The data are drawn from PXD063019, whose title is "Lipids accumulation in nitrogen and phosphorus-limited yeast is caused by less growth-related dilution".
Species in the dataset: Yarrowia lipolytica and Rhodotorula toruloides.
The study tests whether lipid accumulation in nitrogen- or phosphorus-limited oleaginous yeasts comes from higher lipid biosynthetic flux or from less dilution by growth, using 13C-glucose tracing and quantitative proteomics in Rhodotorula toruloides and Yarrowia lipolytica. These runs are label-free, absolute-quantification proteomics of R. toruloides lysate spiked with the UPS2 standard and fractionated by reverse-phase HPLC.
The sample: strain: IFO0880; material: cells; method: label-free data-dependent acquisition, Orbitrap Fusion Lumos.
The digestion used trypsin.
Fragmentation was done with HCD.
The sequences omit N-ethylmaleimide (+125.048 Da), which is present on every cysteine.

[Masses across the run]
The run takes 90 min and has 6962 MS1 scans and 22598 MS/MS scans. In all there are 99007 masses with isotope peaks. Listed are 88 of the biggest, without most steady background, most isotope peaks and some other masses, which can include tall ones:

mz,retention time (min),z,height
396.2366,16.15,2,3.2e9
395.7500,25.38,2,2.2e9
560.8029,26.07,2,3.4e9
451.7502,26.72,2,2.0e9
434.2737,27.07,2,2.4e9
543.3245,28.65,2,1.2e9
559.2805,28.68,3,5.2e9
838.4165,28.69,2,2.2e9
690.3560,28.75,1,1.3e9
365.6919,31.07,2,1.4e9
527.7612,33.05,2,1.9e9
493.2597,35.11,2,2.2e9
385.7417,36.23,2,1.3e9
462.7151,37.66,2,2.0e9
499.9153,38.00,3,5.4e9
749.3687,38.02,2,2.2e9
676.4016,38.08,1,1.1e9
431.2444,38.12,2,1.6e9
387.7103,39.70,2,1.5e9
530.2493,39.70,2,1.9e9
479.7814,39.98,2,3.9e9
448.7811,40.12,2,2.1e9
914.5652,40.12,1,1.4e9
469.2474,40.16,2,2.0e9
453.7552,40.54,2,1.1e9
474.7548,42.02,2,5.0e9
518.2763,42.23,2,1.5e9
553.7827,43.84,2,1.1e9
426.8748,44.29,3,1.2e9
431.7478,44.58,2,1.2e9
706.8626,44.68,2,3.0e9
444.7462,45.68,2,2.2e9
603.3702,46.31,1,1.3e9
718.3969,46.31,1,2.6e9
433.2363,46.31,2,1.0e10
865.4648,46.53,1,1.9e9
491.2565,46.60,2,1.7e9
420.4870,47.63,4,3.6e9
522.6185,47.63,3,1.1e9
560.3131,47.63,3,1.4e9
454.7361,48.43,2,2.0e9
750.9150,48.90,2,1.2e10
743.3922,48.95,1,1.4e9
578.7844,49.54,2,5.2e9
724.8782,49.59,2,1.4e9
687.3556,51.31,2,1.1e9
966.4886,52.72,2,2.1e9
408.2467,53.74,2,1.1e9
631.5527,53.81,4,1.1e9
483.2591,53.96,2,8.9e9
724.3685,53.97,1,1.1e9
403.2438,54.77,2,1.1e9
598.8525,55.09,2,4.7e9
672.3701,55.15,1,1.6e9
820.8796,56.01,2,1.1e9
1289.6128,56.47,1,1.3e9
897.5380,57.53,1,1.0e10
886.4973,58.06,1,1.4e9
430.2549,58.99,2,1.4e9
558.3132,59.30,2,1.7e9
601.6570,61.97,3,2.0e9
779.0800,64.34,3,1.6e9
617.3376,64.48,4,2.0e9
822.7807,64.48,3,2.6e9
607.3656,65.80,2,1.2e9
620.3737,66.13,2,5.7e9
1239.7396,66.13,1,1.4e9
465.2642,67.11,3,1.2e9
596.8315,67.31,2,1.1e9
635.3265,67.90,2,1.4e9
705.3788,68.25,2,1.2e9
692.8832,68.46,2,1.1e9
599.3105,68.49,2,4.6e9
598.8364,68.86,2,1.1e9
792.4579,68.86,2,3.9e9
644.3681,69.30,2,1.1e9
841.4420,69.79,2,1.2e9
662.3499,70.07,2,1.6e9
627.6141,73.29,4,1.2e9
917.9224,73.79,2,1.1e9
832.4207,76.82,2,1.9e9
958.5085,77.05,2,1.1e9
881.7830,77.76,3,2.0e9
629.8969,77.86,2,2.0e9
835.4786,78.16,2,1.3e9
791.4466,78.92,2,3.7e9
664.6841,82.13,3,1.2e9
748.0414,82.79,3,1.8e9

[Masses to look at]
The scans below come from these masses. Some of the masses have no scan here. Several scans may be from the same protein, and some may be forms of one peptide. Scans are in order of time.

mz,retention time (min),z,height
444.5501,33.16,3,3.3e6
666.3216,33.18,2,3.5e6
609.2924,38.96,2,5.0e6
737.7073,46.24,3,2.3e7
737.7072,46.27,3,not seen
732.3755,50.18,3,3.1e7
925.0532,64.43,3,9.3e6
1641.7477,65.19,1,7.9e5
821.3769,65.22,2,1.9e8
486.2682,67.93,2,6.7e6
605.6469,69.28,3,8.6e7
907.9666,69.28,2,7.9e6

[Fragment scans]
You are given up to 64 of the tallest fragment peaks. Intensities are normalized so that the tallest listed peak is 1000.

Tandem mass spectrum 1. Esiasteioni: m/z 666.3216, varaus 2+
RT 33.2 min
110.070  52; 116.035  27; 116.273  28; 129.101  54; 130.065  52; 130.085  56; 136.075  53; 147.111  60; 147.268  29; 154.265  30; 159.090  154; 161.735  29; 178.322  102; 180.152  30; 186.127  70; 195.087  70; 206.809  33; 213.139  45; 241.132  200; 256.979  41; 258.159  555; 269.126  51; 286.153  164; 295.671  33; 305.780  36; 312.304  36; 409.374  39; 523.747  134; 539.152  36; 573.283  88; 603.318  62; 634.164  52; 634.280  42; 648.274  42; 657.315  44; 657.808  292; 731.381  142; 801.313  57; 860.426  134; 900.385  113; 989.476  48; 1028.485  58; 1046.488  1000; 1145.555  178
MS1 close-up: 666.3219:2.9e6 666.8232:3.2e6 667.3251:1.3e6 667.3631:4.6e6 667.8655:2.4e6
Peptide: WVGEEGAGHYVK, 0.99
From: 6-phosphogluconate dehydrogenase, decarboxylating (AAT19DRAFT_15167, A0A2T0A6H7)
Fragment matches:
110.070  52 = H immonium; 116.035  27 = ?; 116.273  28 = ?; 129.101  54 = y1-H2O; 130.065  52 = ?; 130.085  56 = y1-NH3; 136.075  53 = Y immonium; 147.111  60 = y1; 147.268  29 = ?; 154.265  30 = ?; 159.090  154 = W immonium; 161.735  29 = ?; 178.322  102 = ?; 180.152  30 = ?; 186.127  70 = ?; 195.087  70 = int(GH); 206.809  33 = ?; 213.139  45 = ?; 241.132  200 = ?; 256.979  41 = ?; 258.159  555 = a2; 269.126  51 = ?; 286.153  164 = b2; 295.671  33 = ?; 305.780  36 = ?; 312.304  36 = ?; 409.374  39 = ?; 523.747  134 = y10++; 539.152  36 = ?; 573.283  88 = y11++; 603.318  62 = y5; 634.164  52 = ?; 634.280  42 = ?; 648.274  42 = ?; 657.315  44 = prec-H2O++; 657.808  292 = prec-NH3++; 731.381  142 = y7; 801.313  57 = ?; 860.426  134 = y8; 900.385  113 = ?; 989.476  48 = y9; 1028.485  58 = y10-H2O; 1046.488  1000 = y10; 1145.555  178 = y11

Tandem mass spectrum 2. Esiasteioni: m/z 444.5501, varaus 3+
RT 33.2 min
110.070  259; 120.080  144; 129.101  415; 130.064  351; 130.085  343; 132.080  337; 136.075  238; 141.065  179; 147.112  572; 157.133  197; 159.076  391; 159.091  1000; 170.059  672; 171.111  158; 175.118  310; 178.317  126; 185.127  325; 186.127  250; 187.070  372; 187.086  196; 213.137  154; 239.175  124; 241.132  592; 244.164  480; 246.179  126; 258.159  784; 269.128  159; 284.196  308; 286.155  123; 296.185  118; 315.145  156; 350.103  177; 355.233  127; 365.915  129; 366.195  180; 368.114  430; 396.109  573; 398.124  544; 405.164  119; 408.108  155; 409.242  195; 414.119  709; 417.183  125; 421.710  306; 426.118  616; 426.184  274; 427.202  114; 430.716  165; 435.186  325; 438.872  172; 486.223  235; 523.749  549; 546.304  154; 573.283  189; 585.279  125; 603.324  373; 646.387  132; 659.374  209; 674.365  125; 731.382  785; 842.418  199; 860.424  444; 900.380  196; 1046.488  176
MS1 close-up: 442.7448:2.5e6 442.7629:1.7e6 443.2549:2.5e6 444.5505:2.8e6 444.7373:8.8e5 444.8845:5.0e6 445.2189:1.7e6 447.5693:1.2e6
The same neutral mass as scan 1, in a different charge state and at about the same time. The peaks in common include that scan's b2, y1, y5, y7, y8, y10, y10++ and y11++.
Peptide: WVGEEGAGHYVK, 0.99
From: 6-phosphogluconate dehydrogenase, decarboxylating (AAT19DRAFT_15167, A0A2T0A6H7)
Fragment matches:
110.070  259 = H immonium; 120.080  144 = ?; 129.101  415 = y1-H2O; 130.064  351 = ?; 130.085  343 = y1-NH3; 132.080  337 = ?; 136.075  238 = Y immonium; 141.065  179 = ?; 147.112  572 = y1; 157.133  197 = ?; 159.076  391 = ?; 159.091  1000 = W immonium; 170.059  672 = ?; 171.111  158 = ?; 175.118  310 = ?; 178.317  126 = ?; 185.127  325 = ?; 186.127  250 = ?; 187.070  372 = ?; 187.086  196 = ?; 213.137  154 = ?; 239.175  124 = ?; 241.132  592 = ?; 244.164  480 = ?; 246.179  126 = y2; 258.159  784 = a2; 269.128  159 = ?; 284.196  308 = ?; 286.155  123 = b2; 296.185  118 = ?; 315.145  156 = ?; 350.103  177 = ?; 355.233  127 = ?; 365.915  129 = ?; 366.195  180 = y7++; 368.114  430 = ?; 396.109  573 = ?; 398.124  544 = ?; 405.164  119 = ?; 408.108  155 = ?; 409.242  195 = y3; 414.119  709 = ?; 417.183  125 = ?; 421.710  306 = y8-H2O++; 426.118  616 = ?; 426.184  274 = ?; 427.202  114 = ?; 430.716  165 = y8++; 435.186  325 = ?; 438.872  172 = prec-NH3+++; 486.223  235 = ?; 523.749  549 = y10++; 546.304  154 = y4; 573.283  189 = y11++; 585.279  125 = ?; 603.324  373 = y5; 646.387  132 = ?; 659.374  209 = ?; 674.365  125 = y6; 731.382  785 = y7; 842.418  199 = y8-H2O; 860.424  444 = y8; 900.380  196 = ?; 1046.488  176 = y10

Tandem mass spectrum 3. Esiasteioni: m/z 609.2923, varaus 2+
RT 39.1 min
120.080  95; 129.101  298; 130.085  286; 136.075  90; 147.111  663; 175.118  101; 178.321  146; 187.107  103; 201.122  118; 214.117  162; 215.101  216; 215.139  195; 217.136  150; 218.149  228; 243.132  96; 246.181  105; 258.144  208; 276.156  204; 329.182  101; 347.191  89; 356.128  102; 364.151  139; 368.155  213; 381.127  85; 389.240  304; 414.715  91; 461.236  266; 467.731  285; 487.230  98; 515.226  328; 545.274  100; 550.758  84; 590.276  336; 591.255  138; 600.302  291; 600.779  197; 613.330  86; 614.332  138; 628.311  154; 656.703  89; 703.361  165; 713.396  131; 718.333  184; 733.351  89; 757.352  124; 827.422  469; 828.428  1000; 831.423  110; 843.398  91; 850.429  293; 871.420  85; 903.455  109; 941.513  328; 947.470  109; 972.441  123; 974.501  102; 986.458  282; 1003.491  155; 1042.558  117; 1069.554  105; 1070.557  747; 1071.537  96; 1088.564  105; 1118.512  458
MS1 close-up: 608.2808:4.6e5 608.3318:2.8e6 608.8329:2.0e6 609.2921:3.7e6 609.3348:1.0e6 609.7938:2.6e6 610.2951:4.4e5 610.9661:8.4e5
Peptide: VDH(+15.99)FLENEAK, 0.90
From: 6-phosphogluconate dehydrogenase, decarboxylating (AAT19DRAFT_15167, A0A2T0A6H7)
Fragment matches:
120.080  95 = F immonium; 129.101  298 = y1-H2O; 130.085  286 = y1-NH3; 136.075  90 = ?; 147.111  663 = y1; 175.118  101 = ?; 178.321  146 = ?; 187.107  103 = a2; 201.122  118 = y2-NH3; 214.117  162 = ?; 215.101  216 = b2; 215.139  195 = ?; 217.136  150 = ?; 218.149  228 = y2; 243.132  96 = ?; 246.181  105 = ?; 258.144  208 = ?; 276.156  204 = ?; 329.182  101 = y3-H2O; 347.191  89 = y3; 356.128  102 = ?; 364.151  139 = ?; 368.155  213 = b3; 381.127  85 = ?; 389.240  304 = ?; 414.715  91 = ?; 461.236  266 = y4; 467.731  285 = ?; 487.230  98 = a4; 515.226  328 = b4; 545.274  100 = ?; 550.758  84 = y9-H2O++; 590.276  336 = y5; 591.255  138 = ?; 600.302  291 = ?; 600.779  197 = prec-NH3++; 613.330  86 = ?; 614.332  138 = ?; 628.311  154 = b5; 656.703  89 = ?; 703.361  165 = y6; 713.396  131 = ?; 718.333  184 = ?; 733.351  89 = ?; 757.352  124 = b6; 827.422  469 = ?; 828.428  1000 = ?; 831.423  110 = ?; 843.398  91 = ?; 850.429  293 = y7; 871.420  85 = ?; 903.455  109 = ?; 941.513  328 = ?; 947.470  109 = ?; 972.441  123 = ?; 974.501  102 = ?; 986.458  282 = y8-NH3; 1003.491  155 = y8; 1042.558  117 = ?; 1069.554  105 = ?; 1070.557  747 = ?; 1071.537  96 = ?; 1088.564  105 = ?; 1118.512  458 = y9

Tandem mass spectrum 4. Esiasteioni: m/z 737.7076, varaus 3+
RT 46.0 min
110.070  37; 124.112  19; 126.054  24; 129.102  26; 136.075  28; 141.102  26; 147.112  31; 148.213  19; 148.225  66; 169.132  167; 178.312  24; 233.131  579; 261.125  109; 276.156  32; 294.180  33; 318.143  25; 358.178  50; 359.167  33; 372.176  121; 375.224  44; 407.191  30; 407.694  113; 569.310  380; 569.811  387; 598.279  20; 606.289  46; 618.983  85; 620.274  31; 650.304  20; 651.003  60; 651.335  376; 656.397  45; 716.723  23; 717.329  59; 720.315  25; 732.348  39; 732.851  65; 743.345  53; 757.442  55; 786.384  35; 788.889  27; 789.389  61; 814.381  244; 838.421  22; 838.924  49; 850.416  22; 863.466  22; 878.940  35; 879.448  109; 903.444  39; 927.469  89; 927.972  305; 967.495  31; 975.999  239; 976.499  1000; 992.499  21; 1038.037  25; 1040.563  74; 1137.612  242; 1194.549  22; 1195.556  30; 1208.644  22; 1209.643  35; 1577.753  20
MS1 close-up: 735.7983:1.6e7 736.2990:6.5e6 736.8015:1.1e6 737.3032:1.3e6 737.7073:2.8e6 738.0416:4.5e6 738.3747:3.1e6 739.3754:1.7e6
Peptide: M(+15.99)LPPPDAQHAPPADTPAIVEK, 0.99
From: Major facilitator superfamily domain-containing protein (AAT19DRAFT_9713, A0A2T0A0P4)
Fragment matches:
110.070  37 = H immonium; 124.112  19 = ?; 126.054  24 = ?; 129.102  26 = y1-H2O; 136.075  28 = ?; 141.102  26 = ?; 147.112  31 = y1; 148.213  19 = ?; 148.225  66 = ?; 169.132  167 = ?; 178.312  24 = ?; 233.131  579 = a2; 261.125  109 = b2; 276.156  32 = y2; 294.180  33 = b3-CH4SO; 318.143  25 = ?; 358.178  50 = b3; 359.167  33 = ?; 372.176  121 = ?; 375.224  44 = y3; 407.191  30 = int(PPPD); 407.694  113 = ?; 569.310  380 = y11++; 569.811  387 = y11++ isotope; 598.279  20 = ?; 606.289  46 = int(PPPDAQ); 618.983  85 = ?; 620.274  31 = int(PDAQHA); 650.304  20 = ?; 651.003  60 = y19+++; 651.335  376 = ?; 656.397  45 = y6; 716.723  23 = ?; 717.329  59 = ?; 720.315  25 = ?; 732.348  39 = ?; 732.851  65 = ?; 743.345  53 = ?; 757.442  55 = y7; 786.384  35 = ?; 788.889  27 = ?; 789.389  61 = ?; 814.381  244 = ?; 838.421  22 = ?; 838.924  49 = ?; 850.416  22 = ?; 863.466  22 = ?; 878.940  35 = y17++; 879.448  109 = ?; 903.444  39 = ?; 927.469  89 = y18++; 927.972  305 = ?; 967.495  31 = y19-NH3++; 975.999  239 = y19++; 976.499  1000 = ?; 992.499  21 = ?; 1038.037  25 = ?; 1040.563  74 = y10; 1137.612  242 = y11; 1194.549  22 = ?; 1195.556  30 = ?; 1208.644  22 = y12; 1209.643  35 = ?; 1577.753  20 = ?

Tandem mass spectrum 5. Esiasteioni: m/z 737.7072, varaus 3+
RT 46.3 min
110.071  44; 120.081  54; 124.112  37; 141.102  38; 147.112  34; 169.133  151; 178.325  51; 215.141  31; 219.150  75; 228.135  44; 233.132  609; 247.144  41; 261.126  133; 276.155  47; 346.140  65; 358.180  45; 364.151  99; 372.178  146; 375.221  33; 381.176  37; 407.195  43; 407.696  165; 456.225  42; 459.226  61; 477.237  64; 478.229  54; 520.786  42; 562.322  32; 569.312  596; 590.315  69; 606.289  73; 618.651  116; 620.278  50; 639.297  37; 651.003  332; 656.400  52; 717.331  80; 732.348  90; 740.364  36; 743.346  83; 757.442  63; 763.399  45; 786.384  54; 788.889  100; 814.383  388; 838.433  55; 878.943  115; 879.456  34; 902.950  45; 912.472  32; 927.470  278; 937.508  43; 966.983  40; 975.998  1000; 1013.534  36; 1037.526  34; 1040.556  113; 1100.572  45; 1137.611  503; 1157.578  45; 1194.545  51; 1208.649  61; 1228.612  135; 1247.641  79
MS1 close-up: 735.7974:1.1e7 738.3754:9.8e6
The same precursor as scan 4 and at about the same time. The peaks in common include that scan's y10, y11, y11++, y12, y17++, y18++, y19++ and y19+++.
Peptide: M(+15.99)LPPPDAQHAPPADTPAIVEK, 0.99
From: Major facilitator superfamily domain-containing protein (AAT19DRAFT_9713, A0A2T0A0P4)
Fragment matches:
110.071  44 = H immonium; 120.081  54 = ?; 124.112  37 = ?; 141.102  38 = ?; 147.112  34 = y1; 169.133  151 = ?; 178.325  51 = ?; 215.141  31 = ?; 219.150  75 = ?; 228.135  44 = ?; 233.132  609 = a2; 247.144  41 = ?; 261.126  133 = b2; 276.155  47 = y2; 346.140  65 = ?; 358.180  45 = b3; 364.151  99 = ?; 372.178  146 = ?; 375.221  33 = y3; 381.176  37 = int(PPDA); 407.195  43 = ?; 407.696  165 = ?; 456.225  42 = ?; 459.226  61 = ?; 477.237  64 = ?; 478.229  54 = int(PPPDA); 520.786  42 = y10++; 562.322  32 = ?; 569.312  596 = y11++; 590.315  69 = ?; 606.289  73 = int(PPPDAQ); 618.651  116 = y18+++; 620.278  50 = int(PDAQHA); 639.297  37 = ?; 651.003  332 = y19+++; 656.400  52 = y6; 717.331  80 = ?; 732.348  90 = ?; 740.364  36 = ?; 743.346  83 = ?; 757.442  63 = y7; 763.399  45 = ?; 786.384  54 = ?; 788.889  100 = ?; 814.383  388 = ?; 838.433  55 = ?; 878.943  115 = y17++; 879.456  34 = ?; 902.950  45 = ?; 912.472  32 = ?; 927.470  278 = y18++; 937.508  43 = ?; 966.983  40 = y19-H2O++; 975.998  1000 = y19++; 1013.534  36 = ?; 1037.526  34 = ?; 1040.556  113 = y10; 1100.572  45 = ?; 1137.611  503 = y11; 1157.578  45 = ?; 1194.545  51 = ?; 1208.649  61 = y12; 1228.612  135 = ?; 1247.641  79 = ?

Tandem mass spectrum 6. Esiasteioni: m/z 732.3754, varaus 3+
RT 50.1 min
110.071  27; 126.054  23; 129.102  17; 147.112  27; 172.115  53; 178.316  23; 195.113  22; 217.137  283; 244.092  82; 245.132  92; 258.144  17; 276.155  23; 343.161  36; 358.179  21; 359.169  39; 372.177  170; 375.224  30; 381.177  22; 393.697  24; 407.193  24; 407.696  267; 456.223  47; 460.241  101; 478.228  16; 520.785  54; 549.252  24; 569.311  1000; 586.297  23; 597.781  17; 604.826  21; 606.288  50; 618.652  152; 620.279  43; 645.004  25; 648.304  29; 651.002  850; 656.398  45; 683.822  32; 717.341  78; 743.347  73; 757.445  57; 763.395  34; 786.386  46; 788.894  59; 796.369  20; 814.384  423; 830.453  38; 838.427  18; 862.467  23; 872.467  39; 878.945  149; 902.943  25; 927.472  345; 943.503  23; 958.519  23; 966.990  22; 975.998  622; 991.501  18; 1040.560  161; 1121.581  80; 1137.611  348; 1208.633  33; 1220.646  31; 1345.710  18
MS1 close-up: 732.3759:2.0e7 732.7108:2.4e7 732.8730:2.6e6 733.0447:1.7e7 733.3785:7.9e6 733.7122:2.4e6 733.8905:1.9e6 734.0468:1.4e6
Relative to scan 5, the neutral mass is about 16.00 Da lighter. Shared peaks include that scan's y10++, y11, y11++, y17++, y18++, y18+++, y19++ and y19+++. Moved by the same mass: scan 5's b2 to 245.132.
Peptide: MLPPPDAQHAPPADTPAIVEK, 0.99
From: Major facilitator superfamily domain-containing protein (AAT19DRAFT_9713, A0A2T0A0P4)
Fragment matches:
110.071  27 = H immonium; 126.054  23 = ?; 129.102  17 = y1-H2O; 147.112  27 = y1; 172.115  53 = ?; 178.316  23 = ?; 195.113  22 = int(PP); 217.137  283 = a2; 244.092  82 = ?; 245.132  92 = b2; 258.144  17 = y2-H2O; 276.155  23 = y2; 343.161  36 = ?; 358.179  21 = ?; 359.169  39 = ?; 372.177  170 = ?; 375.224  30 = y3; 381.177  22 = int(PPDA); 393.697  24 = ?; 407.193  24 = int(PPPD); 407.696  267 = ?; 456.223  47 = ?; 460.241  101 = ?; 478.228  16 = int(PPPDA); 520.785  54 = y10++; 549.252  24 = ?; 569.311  1000 = y11++; 586.297  23 = ?; 597.781  17 = ?; 604.826  21 = y12++; 606.288  50 = int(PPPDAQ); 618.652  152 = y18+++; 620.279  43 = int(PDAQHA); 645.004  25 = ?; 648.304  29 = ?; 651.002  850 = y19+++; 656.398  45 = y6; 683.822  32 = ?; 717.341  78 = ?; 743.347  73 = ?; 757.445  57 = y7; 763.395  34 = ?; 786.386  46 = ?; 788.894  59 = ?; 796.369  20 = ?; 814.384  423 = ?; 830.453  38 = ?; 838.427  18 = ?; 862.467  23 = ?; 872.467  39 = y8; 878.945  149 = y17++; 902.943  25 = ?; 927.472  345 = y18++; 943.503  23 = y9; 958.519  23 = ?; 966.990  22 = y19-H2O++; 975.998  622 = y19++; 991.501  18 = ?; 1040.560  161 = y10; 1121.581  80 = ?; 1137.611  348 = y11; 1208.633  33 = ?; 1220.646  31 = ?; 1345.710  18 = y13

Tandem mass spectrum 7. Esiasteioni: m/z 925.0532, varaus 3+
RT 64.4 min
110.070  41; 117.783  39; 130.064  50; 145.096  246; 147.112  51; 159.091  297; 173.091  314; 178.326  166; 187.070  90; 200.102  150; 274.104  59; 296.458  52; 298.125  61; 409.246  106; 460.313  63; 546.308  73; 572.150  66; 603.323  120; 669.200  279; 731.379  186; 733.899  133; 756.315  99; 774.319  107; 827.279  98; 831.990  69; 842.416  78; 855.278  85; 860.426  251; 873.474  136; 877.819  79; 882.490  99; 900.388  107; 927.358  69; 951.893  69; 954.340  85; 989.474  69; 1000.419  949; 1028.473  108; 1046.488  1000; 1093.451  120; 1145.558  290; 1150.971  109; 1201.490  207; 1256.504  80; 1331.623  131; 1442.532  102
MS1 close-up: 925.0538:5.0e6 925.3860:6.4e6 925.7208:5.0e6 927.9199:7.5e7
Against scan 1, this peptide measures about 1441.51 Da heavier. The peaks in common include that scan's y1, y5, y7, y8, y9, y10 and y11.
Peptide: TAAQTDGEPCCDWVGEEGAGHYVK, 0.99
From: 6-phosphogluconate dehydrogenase, decarboxylating (AAT19DRAFT_15167, A0A2T0A6H7)
Fragment matches:
110.070  41 = H immonium; 117.783  39 = ?; 130.064  50 = ?; 145.096  246 = a2; 147.112  51 = y1; 159.091  297 = W immonium; 173.091  314 = b2; 178.326  166 = ?; 187.070  90 = int(GE); 200.102  150 = int(AQ); 274.104  59 = int(TDG); 296.458  52 = ?; 298.125  61 = ?; 409.246  106 = y3; 460.313  63 = ?; 546.308  73 = y4; 572.150  66 = int(CCD); 603.323  120 = y5; 669.200  279 = int(PCCD); 731.379  186 = y7; 733.899  133 = ?; 756.315  99 = b8-H2O; 774.319  107 = b8; 827.279  98 = ?; 831.990  69 = ?; 842.416  78 = y8-H2O; 855.278  85 = int(PCCDW); 860.426  251 = y8; 873.474  136 = ?; 877.819  79 = ?; 882.490  99 = ?; 900.388  107 = ?; 927.358  69 = ?; 951.893  69 = y15++; 954.340  85 = ?; 989.474  69 = y9; 1000.419  949 = y16++; 1028.473  108 = y10-H2O; 1046.488  1000 = y10; 1093.451  120 = y18++; 1145.558  290 = y11; 1150.971  109 = y19++; 1201.490  207 = y20++; 1256.504  80 = y21-H2O++; 1331.623  131 = y12; 1442.532  102 = b12

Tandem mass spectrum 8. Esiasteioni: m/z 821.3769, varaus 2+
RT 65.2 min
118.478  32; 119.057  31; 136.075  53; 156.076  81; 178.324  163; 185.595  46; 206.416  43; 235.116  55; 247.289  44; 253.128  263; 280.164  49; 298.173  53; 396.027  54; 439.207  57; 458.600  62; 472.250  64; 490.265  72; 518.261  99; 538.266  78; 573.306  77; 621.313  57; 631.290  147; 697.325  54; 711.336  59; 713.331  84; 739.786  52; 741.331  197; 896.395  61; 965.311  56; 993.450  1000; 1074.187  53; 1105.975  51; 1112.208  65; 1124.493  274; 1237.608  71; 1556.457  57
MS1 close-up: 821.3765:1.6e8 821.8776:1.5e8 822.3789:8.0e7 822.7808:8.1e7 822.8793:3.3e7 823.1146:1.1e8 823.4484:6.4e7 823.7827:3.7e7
Peptide: YGPSLMPGGSNAAWPH, 0.90
From: 6-phosphogluconate dehydrogenase, decarboxylating (AAT19DRAFT_15167, A0A2T0A6H7)
Fragment matches:
118.478  32 = ?; 119.057  31 = ?; 136.075  53 = Y immonium; 156.076  81 = y1; 178.324  163 = ?; 185.595  46 = ?; 206.416  43 = ?; 235.116  55 = y2-H2O; 247.289  44 = ?; 253.128  263 = y2; 280.164  49 = int(PSL-H2O); 298.173  53 = int(PSL); 396.027  54 = ?; 439.207  57 = y3; 458.600  62 = ?; 472.250  64 = ?; 490.265  72 = a5; 518.261  99 = b5; 538.266  78 = ?; 573.306  77 = ?; 621.313  57 = ?; 631.290  147 = b6-H2O; 697.325  54 = ?; 711.336  59 = y14++; 713.331  84 = ?; 739.786  52 = ?; 741.331  197 = ?; 896.395  61 = y9; 965.311  56 = ?; 993.450  1000 = y10; 1074.187  53 = ?; 1105.975  51 = ?; 1112.208  65 = ?; 1124.493  274 = y11; 1237.608  71 = ?; 1556.457  57 = ?

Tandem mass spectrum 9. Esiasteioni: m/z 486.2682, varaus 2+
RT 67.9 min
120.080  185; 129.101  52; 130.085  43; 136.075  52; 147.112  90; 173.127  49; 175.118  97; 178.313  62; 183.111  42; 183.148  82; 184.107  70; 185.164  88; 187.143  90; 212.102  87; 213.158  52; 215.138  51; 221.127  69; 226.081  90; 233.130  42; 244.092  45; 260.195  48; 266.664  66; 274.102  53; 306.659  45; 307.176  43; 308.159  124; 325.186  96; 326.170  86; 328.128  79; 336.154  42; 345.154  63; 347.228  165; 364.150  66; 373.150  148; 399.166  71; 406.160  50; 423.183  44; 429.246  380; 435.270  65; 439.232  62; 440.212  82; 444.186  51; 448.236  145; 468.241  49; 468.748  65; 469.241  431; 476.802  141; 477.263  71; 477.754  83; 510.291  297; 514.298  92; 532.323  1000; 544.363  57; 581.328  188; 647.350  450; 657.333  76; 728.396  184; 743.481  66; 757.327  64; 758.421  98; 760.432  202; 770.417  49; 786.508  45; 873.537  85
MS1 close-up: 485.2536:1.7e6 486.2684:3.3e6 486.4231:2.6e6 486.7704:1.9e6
Peptide: NPLDPFLR, 0.99
From: FGENESH: predicted gene_6.241 protein (FGENESH: predicted gene_6.241, A0A0K3CEU1)
Fragment matches:
120.080  185 = F immonium; 129.101  52 = ?; 130.085  43 = ?; 136.075  52 = ?; 147.112  90 = ?; 173.127  49 = ?; 175.118  97 = y1; 178.313  62 = ?; 183.111  42 = ?; 183.148  82 = ?; 184.107  70 = a2; 185.164  88 = ?; 187.143  90 = ?; 212.102  87 = b2; 213.158  52 = ?; 215.138  51 = ?; 221.127  69 = ?; 226.081  90 = ?; 233.130  42 = ?; 244.092  45 = ?; 260.195  48 = ?; 266.664  66 = y4++; 274.102  53 = ?; 306.659  45 = ?; 307.176  43 = b3-H2O; 308.159  124 = b3-NH3; 325.186  96 = b3; 326.170  86 = int(PLD); 328.128  79 = ?; 336.154  42 = ?; 345.154  63 = ?; 347.228  165 = ?; 364.150  66 = ?; 373.150  148 = ?; 399.166  71 = ?; 406.160  50 = ?; 423.183  44 = b4-NH3; 429.246  380 = y7++; 435.270  65 = y3; 439.232  62 = ?; 440.212  82 = b4; 444.186  51 = ?; 448.236  145 = ?; 468.241  49 = ?; 468.748  65 = ?; 469.241  431 = ?; 476.802  141 = ?; 477.263  71 = prec-H2O++; 477.754  83 = prec-NH3++; 510.291  297 = ?; 514.298  92 = ?; 532.323  1000 = y4; 544.363  57 = ?; 581.328  188 = ?; 647.350  450 = y5; 657.333  76 = ?; 728.396  184 = ?; 743.481  66 = ?; 757.327  64 = ?; 758.421  98 = ?; 760.432  202 = y6; 770.417  49 = ?; 786.508  45 = ?; 873.537  85 = ?

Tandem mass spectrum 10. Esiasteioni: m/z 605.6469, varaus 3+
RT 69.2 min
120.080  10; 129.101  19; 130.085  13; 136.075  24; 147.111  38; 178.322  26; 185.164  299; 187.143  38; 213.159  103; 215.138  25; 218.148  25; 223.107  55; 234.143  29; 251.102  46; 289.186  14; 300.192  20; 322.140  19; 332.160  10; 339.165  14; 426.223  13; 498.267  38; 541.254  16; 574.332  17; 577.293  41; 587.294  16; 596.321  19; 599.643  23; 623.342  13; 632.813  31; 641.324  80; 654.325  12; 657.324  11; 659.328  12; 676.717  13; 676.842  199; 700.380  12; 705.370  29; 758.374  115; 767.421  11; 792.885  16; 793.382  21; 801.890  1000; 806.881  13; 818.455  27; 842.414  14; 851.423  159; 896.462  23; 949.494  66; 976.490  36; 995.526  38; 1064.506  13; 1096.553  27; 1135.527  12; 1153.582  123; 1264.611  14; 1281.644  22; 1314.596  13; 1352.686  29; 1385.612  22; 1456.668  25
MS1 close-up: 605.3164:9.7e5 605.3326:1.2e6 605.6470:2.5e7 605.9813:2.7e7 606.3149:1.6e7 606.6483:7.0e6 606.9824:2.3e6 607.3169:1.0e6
Peptide: IVSYAQGFMLMREAAK, 0.99
From: 6-phosphogluconate dehydrogenase, decarboxylating (AAT19DRAFT_15167, A0A2T0A6H7)
Fragment matches:
120.080  10 = F immonium; 129.101  19 = y1-H2O; 130.085  13 = y1-NH3; 136.075  24 = Y immonium; 147.111  38 = y1; 178.322  26 = ?; 185.164  299 = a2; 187.143  38 = ?; 213.159  103 = b2; 215.138  25 = ?; 218.148  25 = y2; 223.107  55 = int(SY-CO); 234.143  29 = ?; 251.102  46 = int(SY); 289.186  14 = y3; 300.192  20 = b3; 322.140  19 = int(SYA); 332.160  10 = ?; 339.165  14 = ?; 426.223  13 = ?; 498.267  38 = ?; 541.254  16 = ?; 574.332  17 = y5; 577.293  41 = y10++; 587.294  16 = ?; 596.321  19 = ?; 599.643  23 = prec-H2O+++; 623.342  13 = ?; 632.813  31 = y11-NH3++; 641.324  80 = y11++; 654.325  12 = ?; 657.324  11 = ?; 659.328  12 = ?; 676.717  13 = ?; 676.842  199 = y12++; 700.380  12 = ?; 705.370  29 = y6; 758.374  115 = y13++; 767.421  11 = ?; 792.885  16 = y14-H2O++; 793.382  21 = y14-NH3++; 801.890  1000 = y14++; 806.881  13 = ?; 818.455  27 = y7; 842.414  14 = y15-H2O++; 851.423  159 = y15++; 896.462  23 = ?; 949.494  66 = y8; 976.490  36 = ?; 995.526  38 = ?; 1064.506  13 = ?; 1096.553  27 = y9; 1135.527  12 = ?; 1153.582  123 = y10; 1264.611  14 = y11-NH3; 1281.644  22 = y11; 1314.596  13 = ?; 1352.686  29 = y12; 1385.612  22 = ?; 1456.668  25 = ?

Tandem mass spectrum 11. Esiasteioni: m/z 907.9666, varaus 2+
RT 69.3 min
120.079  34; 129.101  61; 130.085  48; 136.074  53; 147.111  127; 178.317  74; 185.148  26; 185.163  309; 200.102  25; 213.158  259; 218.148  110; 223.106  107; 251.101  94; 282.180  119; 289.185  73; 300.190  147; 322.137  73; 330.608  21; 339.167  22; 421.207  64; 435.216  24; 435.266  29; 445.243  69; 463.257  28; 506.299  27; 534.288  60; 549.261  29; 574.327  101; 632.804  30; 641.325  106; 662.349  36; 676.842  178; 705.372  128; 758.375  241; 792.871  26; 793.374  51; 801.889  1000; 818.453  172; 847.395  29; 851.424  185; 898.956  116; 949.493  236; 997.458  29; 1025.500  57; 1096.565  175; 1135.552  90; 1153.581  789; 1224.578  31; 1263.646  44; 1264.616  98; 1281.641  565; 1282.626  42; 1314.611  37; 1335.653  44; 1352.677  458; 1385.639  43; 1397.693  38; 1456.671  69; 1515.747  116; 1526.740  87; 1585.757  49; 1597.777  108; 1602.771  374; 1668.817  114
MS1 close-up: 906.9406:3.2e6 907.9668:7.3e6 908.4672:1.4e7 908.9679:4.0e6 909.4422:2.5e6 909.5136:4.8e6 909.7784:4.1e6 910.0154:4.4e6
The same neutral mass as scan 10, in a different charge state and at about the same time. Shared peaks include scan 10's y10, y11, y11++, y12, y12++, y13++, y14++ and y15++.
Peptide: IVSYAQGFMLMREAAK, 0.99
From: 6-phosphogluconate dehydrogenase, decarboxylating (AAT19DRAFT_15167, A0A2T0A6H7)
Fragment matches:
120.079  34 = F immonium; 129.101  61 = y1-H2O; 130.085  48 = y1-NH3; 136.074  53 = Y immonium; 147.111  127 = y1; 178.317  74 = ?; 185.148  26 = ?; 185.163  309 = a2; 200.102  25 = int(AQ); 213.158  259 = b2; 218.148  110 = y2; 223.106  107 = int(SY-CO); 251.101  94 = int(SY); 282.180  119 = b3-H2O; 289.185  73 = y3; 300.190  147 = b3; 322.137  73 = int(SYA); 330.608  21 = ?; 339.167  22 = ?; 421.207  64 = int(VSYA); 435.216  24 = ?; 435.266  29 = ?; 445.243  69 = b4-H2O; 463.257  28 = b4; 506.299  27 = a5; 534.288  60 = b5; 549.261  29 = ?; 574.327  101 = y5; 632.804  30 = y11-NH3++; 641.325  106 = y11++; 662.349  36 = b6; 676.842  178 = y12++; 705.372  128 = y6; 758.375  241 = y13++; 792.871  26 = ?; 793.374  51 = y14-NH3++; 801.889  1000 = y14++; 818.453  172 = y7; 847.395  29 = ?; 851.424  185 = y15++; 898.956  116 = prec-H2O++; 949.493  236 = y8; 997.458  29 = ?; 1025.500  57 = ?; 1096.565  175 = y9; 1135.552  90 = ?; 1153.581  789 = y10; 1224.578  31 = b11-NH3; 1263.646  44 = y11-H2O; 1264.616  98 = y11-NH3; 1281.641  565 = y11; 1282.626  42 = ?; 1314.611  37 = ?; 1335.653  44 = y12-NH3; 1352.677  458 = y12; 1385.639  43 = ?; 1397.693  38 = b12; 1456.671  69 = ?; 1515.747  116 = y13; 1526.740  87 = b13; 1585.757  49 = y14-NH3; 1597.777  108 = b14; 1602.771  374 = y14; 1668.817  114 = b15

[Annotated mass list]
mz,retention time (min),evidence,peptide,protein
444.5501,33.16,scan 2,WVGEEGAGHYVK,"6-phosphogluconate dehydrogenase, decarboxylating (A0A2T0A6H7)"
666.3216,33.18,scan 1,WVGEEGAGHYVK,"6-phosphogluconate dehydrogenase, decarboxylating (A0A2T0A6H7)"
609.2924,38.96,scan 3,VDH(+15.99)FLENEAK,"6-phosphogluconate dehydrogenase, decarboxylating (A0A2T0A6H7)"
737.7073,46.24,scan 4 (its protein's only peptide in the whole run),M(+15.99)LPPPDAQHAPPADTPAIVEK,Major facilitator superfamily domain-containing protein (A0A2T0A0P4) (rests on one peptide)
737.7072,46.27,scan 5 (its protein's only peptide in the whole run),M(+15.99)LPPPDAQHAPPADTPAIVEK,Major facilitator superfamily domain-containing protein (A0A2T0A0P4) (rests on one peptide)
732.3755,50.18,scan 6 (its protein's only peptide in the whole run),MLPPPDAQHAPPADTPAIVEK,Major facilitator superfamily domain-containing protein (A0A2T0A0P4) (rests on one peptide)
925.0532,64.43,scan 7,TAAQTDGEPCCDWVGEEGAGHYVK,"6-phosphogluconate dehydrogenase, decarboxylating (A0A2T0A6H7)"
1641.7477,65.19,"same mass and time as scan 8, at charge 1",YGPSLMPGGSNAAWPH,"6-phosphogluconate dehydrogenase, decarboxylating (A0A2T0A6H7)"
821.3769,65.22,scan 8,YGPSLMPGGSNAAWPH,"6-phosphogluconate dehydrogenase, decarboxylating (A0A2T0A6H7)"
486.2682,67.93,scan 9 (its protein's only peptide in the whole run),NPLDPFLR,FGENESH: predicted gene_6.241 protein (A0A0K3CEU1) (rests on one peptide)
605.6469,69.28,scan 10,IVSYAQGFMLMREAAK,"6-phosphogluconate dehydrogenase, decarboxylating (A0A2T0A6H7)"
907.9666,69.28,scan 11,IVSYAQGFMLMREAAK,"6-phosphogluconate dehydrogenase, decarboxylating (A0A2T0A6H7)"

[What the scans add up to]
- Scans 1, 2, 3, 7, 8, 10 and 11: 5 peptides of 6-phosphogluconate dehydrogenase, decarboxylating (AAT19DRAFT_15167, A0A2T0A6H7). These scans cover residues 41-50, 139-154, 162-185 and 333-348 of its 491 residues.